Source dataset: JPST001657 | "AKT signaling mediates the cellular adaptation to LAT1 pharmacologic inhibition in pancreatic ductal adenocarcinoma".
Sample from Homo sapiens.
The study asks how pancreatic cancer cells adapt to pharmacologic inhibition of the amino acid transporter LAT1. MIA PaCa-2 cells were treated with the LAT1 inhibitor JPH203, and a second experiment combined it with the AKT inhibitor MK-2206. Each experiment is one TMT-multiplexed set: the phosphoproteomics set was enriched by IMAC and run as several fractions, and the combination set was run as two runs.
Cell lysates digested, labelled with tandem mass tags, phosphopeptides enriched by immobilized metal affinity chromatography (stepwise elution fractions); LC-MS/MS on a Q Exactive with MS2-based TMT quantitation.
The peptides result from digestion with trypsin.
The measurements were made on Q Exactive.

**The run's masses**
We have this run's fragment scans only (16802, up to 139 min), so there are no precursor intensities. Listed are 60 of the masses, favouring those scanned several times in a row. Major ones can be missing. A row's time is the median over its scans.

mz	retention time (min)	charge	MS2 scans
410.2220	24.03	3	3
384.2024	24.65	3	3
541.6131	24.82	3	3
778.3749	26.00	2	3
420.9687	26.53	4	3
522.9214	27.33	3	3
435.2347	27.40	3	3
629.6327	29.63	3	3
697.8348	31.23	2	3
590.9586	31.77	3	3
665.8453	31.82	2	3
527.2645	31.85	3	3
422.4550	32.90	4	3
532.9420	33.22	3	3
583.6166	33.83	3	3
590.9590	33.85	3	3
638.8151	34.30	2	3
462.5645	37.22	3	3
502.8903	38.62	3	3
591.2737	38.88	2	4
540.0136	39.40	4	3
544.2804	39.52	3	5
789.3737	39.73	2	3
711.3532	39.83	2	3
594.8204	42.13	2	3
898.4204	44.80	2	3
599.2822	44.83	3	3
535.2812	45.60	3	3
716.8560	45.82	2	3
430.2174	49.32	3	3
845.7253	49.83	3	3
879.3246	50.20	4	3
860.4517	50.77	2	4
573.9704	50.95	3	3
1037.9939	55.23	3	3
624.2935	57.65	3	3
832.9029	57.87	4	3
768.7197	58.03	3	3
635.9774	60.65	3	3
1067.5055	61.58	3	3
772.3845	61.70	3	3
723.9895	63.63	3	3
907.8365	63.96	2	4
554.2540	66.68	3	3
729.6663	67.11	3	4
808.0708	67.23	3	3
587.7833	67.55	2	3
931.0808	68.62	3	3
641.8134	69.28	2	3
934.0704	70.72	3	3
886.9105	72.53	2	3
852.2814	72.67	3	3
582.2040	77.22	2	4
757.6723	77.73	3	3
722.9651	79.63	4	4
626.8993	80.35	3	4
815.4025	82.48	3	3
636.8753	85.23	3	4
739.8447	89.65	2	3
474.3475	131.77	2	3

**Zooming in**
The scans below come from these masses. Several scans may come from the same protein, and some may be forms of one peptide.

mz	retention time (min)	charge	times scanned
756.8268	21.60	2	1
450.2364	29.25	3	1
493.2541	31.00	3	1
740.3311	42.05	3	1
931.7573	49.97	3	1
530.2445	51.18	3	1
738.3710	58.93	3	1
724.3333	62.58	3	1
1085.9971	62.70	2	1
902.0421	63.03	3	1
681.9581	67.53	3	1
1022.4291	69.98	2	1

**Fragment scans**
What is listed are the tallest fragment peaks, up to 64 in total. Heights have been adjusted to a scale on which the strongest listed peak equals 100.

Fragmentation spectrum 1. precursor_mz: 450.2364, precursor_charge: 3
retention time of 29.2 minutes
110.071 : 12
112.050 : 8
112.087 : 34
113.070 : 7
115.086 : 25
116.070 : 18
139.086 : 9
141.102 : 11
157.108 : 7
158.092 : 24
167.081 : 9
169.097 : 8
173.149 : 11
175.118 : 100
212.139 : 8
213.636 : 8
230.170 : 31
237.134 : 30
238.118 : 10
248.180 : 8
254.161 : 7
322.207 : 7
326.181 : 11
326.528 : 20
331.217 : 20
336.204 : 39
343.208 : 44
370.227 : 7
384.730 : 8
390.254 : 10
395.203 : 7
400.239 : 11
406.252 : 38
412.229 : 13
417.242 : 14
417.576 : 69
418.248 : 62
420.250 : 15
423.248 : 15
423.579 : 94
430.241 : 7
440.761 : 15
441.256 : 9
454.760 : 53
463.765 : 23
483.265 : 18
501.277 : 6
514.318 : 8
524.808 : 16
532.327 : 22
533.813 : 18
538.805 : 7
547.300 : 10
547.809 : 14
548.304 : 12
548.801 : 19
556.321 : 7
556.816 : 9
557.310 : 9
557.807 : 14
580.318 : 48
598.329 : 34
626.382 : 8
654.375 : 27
Explained peaks: imm. R-17 at 112.087, internal PA-28 at 141.102, y1-18 at 157.108, y1-17 at 158.092, internal PA at 169.097, y1 at 175.118, intact tag at 230.170, internal PR at 254.161, y3-17 at 326.181, b1 at 331.217, b4^2 at 336.204, y3 at 343.208, b5^2 at 384.730, a2 at 390.254, b2-18 at 400.239, y4-98 at 412.229, y8-98^2 at 417.242, precursor-98^3 at 417.576, b2 at 418.248, b6^2 at 420.250, b7-98^2 at 454.760, y5-98 at 483.265, b9-98^2 at 538.805, y6-98 at 580.318, b4-17 at 654.375
Match: [TMT6plex]-TSPRPAS[Phospho]PAR
Confidence in the match: very high
Source protein: Histone-lysine N-methyltransferase SETD1A (SETD1A, O15047)

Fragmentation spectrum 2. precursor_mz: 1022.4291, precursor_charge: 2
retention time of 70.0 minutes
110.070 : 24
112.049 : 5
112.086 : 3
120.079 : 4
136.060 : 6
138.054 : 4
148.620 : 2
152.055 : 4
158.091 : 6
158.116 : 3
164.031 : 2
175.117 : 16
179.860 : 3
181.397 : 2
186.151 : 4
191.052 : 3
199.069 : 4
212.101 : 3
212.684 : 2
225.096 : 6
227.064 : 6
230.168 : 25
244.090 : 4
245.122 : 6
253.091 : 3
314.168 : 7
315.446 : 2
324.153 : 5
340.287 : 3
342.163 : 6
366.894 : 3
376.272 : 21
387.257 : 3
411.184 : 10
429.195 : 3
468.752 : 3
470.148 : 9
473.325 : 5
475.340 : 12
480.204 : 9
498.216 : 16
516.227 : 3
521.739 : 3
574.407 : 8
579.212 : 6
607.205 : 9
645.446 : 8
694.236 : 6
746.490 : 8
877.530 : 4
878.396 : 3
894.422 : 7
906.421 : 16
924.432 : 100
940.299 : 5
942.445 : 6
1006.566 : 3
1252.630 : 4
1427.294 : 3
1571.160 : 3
Explained peaks: imm. H at 110.070, b2-98 at 227.064, intact tag at 230.168, y1 at 376.272, b4-98 at 470.148, y2 at 475.340, y3 at 574.407, b5-98 at 607.205, y4 at 645.446, b6-98 at 694.236, y5 at 746.490, y6 at 877.530, b8-98 at 940.299, y7 at 1006.566, y9 at 1252.630
Match: [Acetyl]-S[Phospho]DQDHSMDEMTAVVK[TMT6plex]
Confidence in the match: high
Source protein: Transcription factor Sp1 (SP1, P08047)

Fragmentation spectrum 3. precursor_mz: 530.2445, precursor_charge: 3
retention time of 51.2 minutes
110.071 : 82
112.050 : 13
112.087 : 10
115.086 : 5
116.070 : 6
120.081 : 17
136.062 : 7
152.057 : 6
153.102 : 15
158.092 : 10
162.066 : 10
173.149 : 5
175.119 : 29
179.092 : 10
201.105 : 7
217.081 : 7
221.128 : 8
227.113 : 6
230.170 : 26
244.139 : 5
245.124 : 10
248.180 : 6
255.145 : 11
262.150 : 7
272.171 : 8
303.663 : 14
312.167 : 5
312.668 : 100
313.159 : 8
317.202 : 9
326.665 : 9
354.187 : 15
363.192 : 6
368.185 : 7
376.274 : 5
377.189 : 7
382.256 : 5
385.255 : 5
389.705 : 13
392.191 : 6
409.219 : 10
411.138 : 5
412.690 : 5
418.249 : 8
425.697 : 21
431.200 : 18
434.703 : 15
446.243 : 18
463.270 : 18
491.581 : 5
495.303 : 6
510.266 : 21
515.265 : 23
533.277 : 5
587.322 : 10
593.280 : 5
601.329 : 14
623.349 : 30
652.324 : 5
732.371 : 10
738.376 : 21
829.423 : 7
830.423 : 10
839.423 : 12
Explained peaks: imm. H at 110.071, imm. R-17 at 112.087, imm. F at 120.081, y1-17 at 158.092, y1 at 175.119, internal TD at 217.081, intact tag at 230.170, y2-18 at 244.139, y2-17 at 245.124, y2 at 262.150, y5-17^2 at 303.663, b1 at 317.202, b4-98^2 at 326.665, b5-98^2 at 377.189, y3-17 at 392.191, y3 at 409.219, a2 at 418.249, b6-98^2 at 434.703, b2 at 446.243, y4 at 510.266, b3-98 at 515.265, y5 at 623.349, b4-98 at 652.324, y6 at 738.376, y7 at 839.423
Match: [TMT6plex]-SES[Phospho]HTDLTFSR
Confidence in the match: high
Source protein: NF-kappa-B-repressing factor (NKRF, O15226)

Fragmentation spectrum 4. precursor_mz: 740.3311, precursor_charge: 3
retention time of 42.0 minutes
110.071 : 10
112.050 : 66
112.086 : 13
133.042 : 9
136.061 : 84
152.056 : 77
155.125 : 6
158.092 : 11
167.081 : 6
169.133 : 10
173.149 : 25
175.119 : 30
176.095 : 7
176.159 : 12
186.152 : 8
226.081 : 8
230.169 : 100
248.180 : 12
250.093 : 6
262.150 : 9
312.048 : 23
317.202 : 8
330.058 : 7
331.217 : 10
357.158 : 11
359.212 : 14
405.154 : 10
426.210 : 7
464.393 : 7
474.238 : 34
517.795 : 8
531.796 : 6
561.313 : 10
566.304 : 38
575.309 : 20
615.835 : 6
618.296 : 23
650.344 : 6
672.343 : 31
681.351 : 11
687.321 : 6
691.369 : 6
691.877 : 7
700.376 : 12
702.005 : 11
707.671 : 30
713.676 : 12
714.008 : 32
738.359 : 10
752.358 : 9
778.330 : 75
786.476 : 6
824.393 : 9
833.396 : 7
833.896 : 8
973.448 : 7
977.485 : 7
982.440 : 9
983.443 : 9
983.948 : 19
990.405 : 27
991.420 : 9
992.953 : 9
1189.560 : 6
Explained peaks: imm. R-17 at 112.086, imm. C(cam) at 133.042, y1-17 at 158.092, y1 at 175.119, intact tag at 230.169, y2 at 262.150, a1 at 331.217, internal C[Carbamidomethyl]PV at 357.158, b1 at 359.212, y3-17 at 405.154, b2 at 474.238, b6^2 at 531.796, b7-98^2 at 566.304, b4 at 618.296, b9-98^2 at 672.343, precursor-98^3 at 707.671, b10-98^2 at 752.358, y6 at 778.330, y13-98^2 at 824.393, y8 at 990.405
Match: [TMT6plex]-EDGSSK[TMT6plex]S[Phospho]PDC[Carbamidomethyl]PVC[Carbamidomethyl]SR
Confidence in the match: high
Source protein: E3 ubiquitin-protein transferase MAEA (MAEA, Q7L5Y9)

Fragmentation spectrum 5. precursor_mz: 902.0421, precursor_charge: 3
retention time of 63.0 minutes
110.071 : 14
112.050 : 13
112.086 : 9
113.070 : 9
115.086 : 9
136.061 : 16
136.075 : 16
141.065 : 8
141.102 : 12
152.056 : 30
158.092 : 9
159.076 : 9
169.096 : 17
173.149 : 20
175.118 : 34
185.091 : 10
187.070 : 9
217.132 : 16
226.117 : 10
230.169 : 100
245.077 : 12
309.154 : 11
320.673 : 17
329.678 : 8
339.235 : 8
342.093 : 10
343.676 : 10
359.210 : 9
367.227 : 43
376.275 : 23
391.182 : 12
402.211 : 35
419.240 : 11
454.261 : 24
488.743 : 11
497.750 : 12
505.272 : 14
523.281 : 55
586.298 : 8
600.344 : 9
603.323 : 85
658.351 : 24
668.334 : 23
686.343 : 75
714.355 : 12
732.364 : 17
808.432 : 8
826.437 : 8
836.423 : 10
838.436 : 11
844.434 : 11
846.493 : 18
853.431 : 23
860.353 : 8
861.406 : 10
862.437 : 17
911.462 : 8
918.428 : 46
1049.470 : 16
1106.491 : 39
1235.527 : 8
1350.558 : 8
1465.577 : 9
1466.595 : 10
Explained peaks: imm. H at 110.071, imm. R-17 at 112.086, imm. Y at 136.075, internal GT-18 at 141.065, internal PA-28 at 141.102, y1-17 at 158.092, internal GT at 159.076, internal PA at 169.096, y1 at 175.118, internal PS at 185.091, internal EG at 187.070, internal PAG at 226.117, intact tag at 230.169, internal ED at 245.077, a1 at 339.235, b4-98^2 at 343.676, b1 at 367.227, y3-17 at 402.211, y3 at 419.240, b2 at 454.261, b3-98 at 523.281, y5-17 at 586.298, y5 at 603.323, b4-98 at 686.343, y6-18 at 714.355, y6 at 732.364, y7 at 861.406, b7-98 at 911.462, y8 at 918.428, y9 at 1049.470, y10 at 1106.491, y11 at 1235.527, y12 at 1350.558, y13 at 1465.577
Match: [TMT6plex]-HSS[Phospho]YPAGTEDDEGMGEEPSPFR
Confidence in the match: high
Source protein: Bcl2-associated agonist of cell death (BAD, Q92934)

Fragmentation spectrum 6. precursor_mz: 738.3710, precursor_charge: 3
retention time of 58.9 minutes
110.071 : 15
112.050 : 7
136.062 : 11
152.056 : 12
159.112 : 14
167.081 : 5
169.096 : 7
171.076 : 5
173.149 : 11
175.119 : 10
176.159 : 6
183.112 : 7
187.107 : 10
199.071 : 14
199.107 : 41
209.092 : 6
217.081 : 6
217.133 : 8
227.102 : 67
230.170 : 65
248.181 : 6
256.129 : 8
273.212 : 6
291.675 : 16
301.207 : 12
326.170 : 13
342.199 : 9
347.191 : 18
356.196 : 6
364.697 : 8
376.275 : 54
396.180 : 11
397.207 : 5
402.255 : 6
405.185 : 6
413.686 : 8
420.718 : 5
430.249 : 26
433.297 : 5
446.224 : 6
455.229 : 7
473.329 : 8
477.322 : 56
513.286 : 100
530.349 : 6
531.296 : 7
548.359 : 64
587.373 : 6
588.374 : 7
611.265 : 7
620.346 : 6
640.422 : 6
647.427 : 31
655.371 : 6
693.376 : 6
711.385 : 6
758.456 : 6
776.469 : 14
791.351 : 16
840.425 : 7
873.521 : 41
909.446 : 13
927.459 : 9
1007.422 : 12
Explained peaks: internal SV-28 at 159.112, internal SV-18 at 169.096, internal SV at 187.107, internal ES-18 at 199.071, internal PT at 199.107, internal EP-18 at 209.092, internal ES at 217.081, internal EP at 227.102, intact tag at 230.170, a1 at 273.212, b1 at 301.207, internal PEV at 326.170, y1 at 376.275, internal PEVA at 397.207, a2 at 402.255, b2 at 430.249, y2 at 477.322, b3-98 at 513.286, y3-18 at 530.349, y3 at 548.359, b3 at 611.265, y4 at 647.427, b5-98 at 711.385, y5-18 at 758.456, y5 at 776.469, b5-18 at 791.351, b6-98 at 840.425, y6 at 873.521, b7-98 at 927.459, b7-18 at 1007.422
Match: [TMT6plex]-AET[Phospho]PTESVSEPEVATK[TMT6plex]
Confidence in the match: very high
Source protein: DNA ligase 1 (LIG1, P18858)

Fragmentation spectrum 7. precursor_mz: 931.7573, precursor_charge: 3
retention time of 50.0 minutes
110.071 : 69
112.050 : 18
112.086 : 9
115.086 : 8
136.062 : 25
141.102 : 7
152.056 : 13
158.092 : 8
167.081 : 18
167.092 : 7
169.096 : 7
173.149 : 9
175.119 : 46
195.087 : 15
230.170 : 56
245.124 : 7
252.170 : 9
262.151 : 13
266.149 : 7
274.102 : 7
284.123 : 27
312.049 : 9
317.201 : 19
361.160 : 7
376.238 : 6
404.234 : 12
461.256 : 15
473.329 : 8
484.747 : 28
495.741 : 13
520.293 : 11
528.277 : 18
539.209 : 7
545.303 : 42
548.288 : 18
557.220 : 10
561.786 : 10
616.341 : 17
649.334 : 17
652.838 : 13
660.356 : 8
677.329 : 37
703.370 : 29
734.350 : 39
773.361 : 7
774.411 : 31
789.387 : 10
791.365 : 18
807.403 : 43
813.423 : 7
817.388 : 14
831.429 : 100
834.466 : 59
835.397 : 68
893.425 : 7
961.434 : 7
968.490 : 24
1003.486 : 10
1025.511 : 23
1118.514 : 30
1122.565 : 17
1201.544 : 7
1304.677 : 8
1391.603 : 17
Explained peaks: imm. H at 110.071, imm. R-17 at 112.086, internal PA-28 at 141.102, y1-17 at 158.092, internal GH-28 at 167.092, internal PA at 169.096, y1 at 175.119, internal GH at 195.087, intact tag at 230.170, y2-17 at 245.124, y2 at 262.151, internal GSE at 274.102, internal PAD at 284.123, b1 at 317.201, a2 at 376.238, b2 at 404.234, b3 at 461.256, y10^2 at 484.747, a4 at 520.293, y5-17 at 528.277, y5 at 545.303, b4 at 548.288, internal PADTGD at 557.220, y12^2 at 561.786, y6 at 616.341, a5 at 649.334, y14-98^2 at 652.838, b5 at 677.329, y7 at 703.370, b6 at 734.350, y8 at 774.411, y17-98^2 at 789.387, a7 at 807.403, y9-18 at 813.423, b7-18 at 817.388, y9 at 831.429, b7 at 835.397, b19-98^2 at 961.434, y10 at 968.490, b9 at 1003.486, y11 at 1025.511, b10 at 1118.514, y12 at 1122.565, b11-18 at 1201.544, y14-98 at 1304.677, b13 at 1391.603
Match: [TMT6plex]-SSGSEGTPADTGDLS[Phospho]PGHGASAPSVSR
Confidence in the match: very high
Source protein: PWWP domain-containing protein 2B (PWWP2B, Q6NUJ5)

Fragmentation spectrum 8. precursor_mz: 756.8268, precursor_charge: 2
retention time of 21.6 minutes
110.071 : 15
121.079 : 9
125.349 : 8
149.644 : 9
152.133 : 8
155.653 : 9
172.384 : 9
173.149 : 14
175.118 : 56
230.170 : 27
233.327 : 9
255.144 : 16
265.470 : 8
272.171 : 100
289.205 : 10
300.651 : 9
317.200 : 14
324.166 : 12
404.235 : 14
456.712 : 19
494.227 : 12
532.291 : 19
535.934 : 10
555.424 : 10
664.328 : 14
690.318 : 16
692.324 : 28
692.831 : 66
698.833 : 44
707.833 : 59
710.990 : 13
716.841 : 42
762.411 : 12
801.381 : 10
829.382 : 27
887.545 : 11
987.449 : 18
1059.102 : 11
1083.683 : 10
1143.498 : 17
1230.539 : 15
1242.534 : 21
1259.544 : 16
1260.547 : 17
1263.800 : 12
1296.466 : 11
Explained peaks: imm. H at 110.071, y1 at 175.118, intact tag at 230.170, y2-17 at 255.144, y2 at 272.171, a1 at 289.205, b1 at 317.200, b2 at 404.235, b6-18^2 at 456.712, b7^2 at 494.227, b3 at 532.291, a4 at 664.328, b4 at 692.324, precursor-98^2 at 707.833, a5 at 801.381, b5 at 829.382, b7 at 987.449, b9-98 at 1143.498
Match: [TMT6plex]-SSQC[Carbamidomethyl]HTGSS[Phospho]PR
Confidence in the match: high
Alternative assignments: [TMT6plex]-SSQC[Carbamidomethyl]HT[Phospho]GSSPR (very low)
Source protein: NF-kappa-B-repressing factor (NKRF, O15226)

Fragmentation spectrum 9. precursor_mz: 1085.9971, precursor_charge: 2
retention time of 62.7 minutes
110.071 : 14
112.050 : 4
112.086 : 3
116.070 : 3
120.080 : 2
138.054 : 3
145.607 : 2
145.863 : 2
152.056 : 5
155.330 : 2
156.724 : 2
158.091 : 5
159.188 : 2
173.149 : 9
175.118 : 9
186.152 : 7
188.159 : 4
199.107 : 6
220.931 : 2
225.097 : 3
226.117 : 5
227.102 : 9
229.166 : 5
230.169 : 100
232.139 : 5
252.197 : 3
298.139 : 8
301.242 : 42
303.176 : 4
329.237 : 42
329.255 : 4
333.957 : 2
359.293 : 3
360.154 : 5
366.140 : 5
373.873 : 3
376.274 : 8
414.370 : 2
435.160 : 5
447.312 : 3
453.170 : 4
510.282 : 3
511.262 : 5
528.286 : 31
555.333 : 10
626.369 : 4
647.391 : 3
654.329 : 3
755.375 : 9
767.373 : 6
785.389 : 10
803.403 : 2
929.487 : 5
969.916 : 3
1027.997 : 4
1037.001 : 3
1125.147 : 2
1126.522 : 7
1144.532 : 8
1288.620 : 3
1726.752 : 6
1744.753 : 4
Explained peaks: imm. R-17 at 112.086, imm. F at 120.080, y1-17 at 158.091, y1 at 175.118, intact tag at 230.169, y2 at 232.139, internal PEA at 298.139, a1 at 301.242, y3 at 303.176, b1 at 329.237, internal PFD at 360.154, y5-17 at 511.262, y5 at 528.286, b3 at 555.333, b4 at 626.369, y8-98 at 785.389, precursor-98^2 at 1037.001, y11-98 at 1144.532, b10 at 1288.620, y17-98 at 1744.753
Match: [TMT6plex]-VPEASSEPFDTSS[Phospho]PQAGR
Confidence in the match: moderate
Alternative assignments: [TMT6plex]-VPEASSEPFDT[Phospho]SSPQAGR (very low); [TMT6plex]-VPEASSEPFDTS[Phospho]SPQAGR (very low)
Source protein: Zinc fingers and homeoboxes protein 3 (ZHX3, Q9H4I2)

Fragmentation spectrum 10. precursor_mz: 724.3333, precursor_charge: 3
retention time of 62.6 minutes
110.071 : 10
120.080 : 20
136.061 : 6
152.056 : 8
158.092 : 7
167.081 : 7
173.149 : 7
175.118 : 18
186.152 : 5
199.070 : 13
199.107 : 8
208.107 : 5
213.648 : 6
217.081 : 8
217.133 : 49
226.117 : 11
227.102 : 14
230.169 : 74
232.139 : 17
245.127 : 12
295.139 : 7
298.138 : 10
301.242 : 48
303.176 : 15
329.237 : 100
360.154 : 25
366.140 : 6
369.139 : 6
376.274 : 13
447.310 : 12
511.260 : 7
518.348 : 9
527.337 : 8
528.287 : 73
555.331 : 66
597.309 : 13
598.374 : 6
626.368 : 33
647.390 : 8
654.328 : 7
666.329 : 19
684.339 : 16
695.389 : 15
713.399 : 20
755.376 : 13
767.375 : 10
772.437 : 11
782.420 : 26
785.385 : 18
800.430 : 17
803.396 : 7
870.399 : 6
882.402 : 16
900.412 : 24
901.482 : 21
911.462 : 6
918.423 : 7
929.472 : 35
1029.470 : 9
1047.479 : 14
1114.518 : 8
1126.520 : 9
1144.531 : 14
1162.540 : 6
Explained peaks: imm. F at 120.080, y1-17 at 158.092, y1 at 175.118, internal SE-18 at 199.070, internal PE-28 at 199.107, internal SE at 217.081, internal PF-28 at 217.133, internal PQ at 226.117, internal PE at 227.102, intact tag at 230.169, y2 at 232.139, internal PF at 245.127, internal PEA at 298.138, a1 at 301.242, y3 at 303.176, b1 at 329.237, internal PFD at 360.154, y5-17 at 511.260, a3 at 527.337, y5 at 528.287, b3 at 555.331, y6-98 at 597.309, a4 at 598.374, b4 at 626.368, y7-98 at 684.339, b5-18 at 695.389, b5 at 713.399, a6 at 772.437, b6-18 at 782.420, y8-98 at 785.385, b6 at 800.430, y9-98 at 900.412, a7 at 901.482, b7-18 at 911.462, b7 at 929.472, y10-98 at 1047.479, y11-98 at 1144.531
Match: [TMT6plex]-VPEASSEPFDTSS[Phospho]PQAGR
Confidence in the match: high
Source protein: Zinc fingers and homeoboxes protein 3 (ZHX3, Q9H4I2)

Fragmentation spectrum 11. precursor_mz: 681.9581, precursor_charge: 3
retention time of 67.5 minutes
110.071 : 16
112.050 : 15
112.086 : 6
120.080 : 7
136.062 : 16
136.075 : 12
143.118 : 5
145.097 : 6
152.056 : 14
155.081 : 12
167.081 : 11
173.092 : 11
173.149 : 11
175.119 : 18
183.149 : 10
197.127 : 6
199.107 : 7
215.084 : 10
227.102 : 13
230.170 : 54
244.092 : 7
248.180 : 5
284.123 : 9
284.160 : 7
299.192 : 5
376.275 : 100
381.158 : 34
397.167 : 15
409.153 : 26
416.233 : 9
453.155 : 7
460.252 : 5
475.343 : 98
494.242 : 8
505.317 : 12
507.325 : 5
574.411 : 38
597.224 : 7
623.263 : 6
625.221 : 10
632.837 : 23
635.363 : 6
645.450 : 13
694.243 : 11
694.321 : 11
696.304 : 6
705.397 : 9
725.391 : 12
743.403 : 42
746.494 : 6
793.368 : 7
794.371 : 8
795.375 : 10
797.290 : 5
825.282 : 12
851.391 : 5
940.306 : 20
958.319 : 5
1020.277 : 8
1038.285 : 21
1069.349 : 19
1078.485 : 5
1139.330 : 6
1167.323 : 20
Same neutral mass as scan 2, at another charge, but 2 min earlier. A modification may sit on another residue here, which would move the fragments between the two sites. The peaks in common include scan 2's y1, y2, y3, y4 and y5.
Explained peaks: imm. H at 110.071, internal TA-28 at 145.097, internal TA-18 at 155.081, internal TA at 173.092, intact tag at 230.170, internal DQ at 244.092, y1 at 376.275, y2 at 475.343, y3 at 574.411, a5 at 597.224, b5 at 625.221, y4 at 645.450, b6-98 at 694.243, y5 at 746.494, b7-98 at 825.282, b8-98 at 940.306, b8-18 at 1020.277, b8 at 1038.285, b9-98 at 1069.349, a9 at 1139.330, b9 at 1167.323
Match: [Acetyl]-SDQDHS[Phospho]MDEMTAVVK[TMT6plex]
Confidence in the match: high
Alternative assignments: [Acetyl]-S[Phospho]DQDHSMDEMTAVVK[TMT6plex] (very low)
Source protein: Transcription factor Sp1 (SP1, P08047)

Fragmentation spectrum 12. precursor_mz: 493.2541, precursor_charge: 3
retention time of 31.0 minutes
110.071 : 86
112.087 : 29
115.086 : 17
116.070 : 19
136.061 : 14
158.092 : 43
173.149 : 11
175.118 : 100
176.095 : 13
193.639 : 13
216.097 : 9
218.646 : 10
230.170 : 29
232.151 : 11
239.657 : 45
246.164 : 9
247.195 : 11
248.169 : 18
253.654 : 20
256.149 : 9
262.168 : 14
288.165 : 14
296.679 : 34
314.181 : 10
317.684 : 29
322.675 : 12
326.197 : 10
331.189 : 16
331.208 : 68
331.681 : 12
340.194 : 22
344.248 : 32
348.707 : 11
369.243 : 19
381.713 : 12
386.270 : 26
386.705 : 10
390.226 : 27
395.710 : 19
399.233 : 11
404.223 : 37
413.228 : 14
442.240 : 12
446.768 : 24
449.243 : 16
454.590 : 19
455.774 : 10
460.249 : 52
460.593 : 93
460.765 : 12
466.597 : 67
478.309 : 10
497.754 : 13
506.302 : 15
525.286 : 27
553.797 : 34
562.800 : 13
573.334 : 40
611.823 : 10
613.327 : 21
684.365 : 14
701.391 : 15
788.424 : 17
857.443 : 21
Explained peaks: imm. H at 110.071, imm. R-17 at 112.087, y1-17 at 158.092, y1 at 175.118, b1^2 at 193.639, internal SQ at 216.097, intact tag at 230.170, b2-17^2 at 253.654, b2^2 at 262.168, b3-98^2 at 296.679, y3-17 at 314.181, y3 at 331.208, b4-98^2 at 340.194, b1 at 386.270, b5-98^2 at 404.223, y4-18 at 442.240, y4 at 460.249, precursor-98^3 at 460.593, b6-98^2 at 460.765, y9-98^2 at 497.754, b2-17 at 506.302, b7-98^2 at 525.286, b8-98^2 at 553.797, y5 at 573.334, y6-17 at 684.365, y6 at 701.391, y7 at 788.424, y8-98 at 857.443
Match: [TMT6plex]-RHS[Phospho]SQIEGVR
Confidence in the match: high
Alternative assignments: [TMT6plex]-RHSS[Phospho]QIEGVR (very low)
Source protein: Bromodomain and WD repeat-containing protein 3 (BRWD3, Q6RI45)

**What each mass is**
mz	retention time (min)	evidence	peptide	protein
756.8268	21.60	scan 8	[TMT6plex]-SSQC[Carbamidomethyl]HTGSS[Phospho]PR (site uncertain)	NKRF
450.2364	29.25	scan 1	[TMT6plex]-TSPRPAS[Phospho]PAR	SETD1A
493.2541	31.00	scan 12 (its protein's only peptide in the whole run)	[TMT6plex]-RHS[Phospho]SQIEGVR (site uncertain)	BRWD3 (rests on one peptide)
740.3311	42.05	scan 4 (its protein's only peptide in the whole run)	[TMT6plex]-EDGSSK[TMT6plex]S[Phospho]PDC[Carbamidomethyl]PVC[Carbamidomethyl]SR	MAEA (rests on one peptide)
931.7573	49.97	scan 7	[TMT6plex]-SSGSEGTPADTGDLS[Phospho]PGHGASAPSVSR	PWWP2B
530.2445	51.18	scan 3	[TMT6plex]-SES[Phospho]HTDLTFSR	NKRF
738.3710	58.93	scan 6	[TMT6plex]-AET[Phospho]PTESVSEPEVATK[TMT6plex]	LIG1
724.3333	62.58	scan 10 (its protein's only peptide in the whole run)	[TMT6plex]-VPEASSEPFDTSS[Phospho]PQAGR	ZHX3 (rests on one peptide)
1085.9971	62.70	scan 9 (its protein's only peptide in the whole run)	[TMT6plex]-VPEASSEPFDTSS[Phospho]PQAGR (site uncertain)	ZHX3 (rests on one peptide)
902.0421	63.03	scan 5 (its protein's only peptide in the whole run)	[TMT6plex]-HSS[Phospho]YPAGTEDDEGMGEEPSPFR	BAD (rests on one peptide)
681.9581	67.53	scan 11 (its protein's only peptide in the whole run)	[Acetyl]-SDQDHS[Phospho]MDEMTAVVK[TMT6plex] (site uncertain)	SP1 (rests on one peptide)
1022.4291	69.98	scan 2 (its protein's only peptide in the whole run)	[Acetyl]-S[Phospho]DQDHSMDEMTAVVK[TMT6plex]	SP1 (rests on one peptide)

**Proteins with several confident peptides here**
- Scans 3 and 8: 2 peptides of NF-kappa-B-repressing factor (NKRF, O15226). These scans cover residues 421-431 and 616-626 of its 690 residues.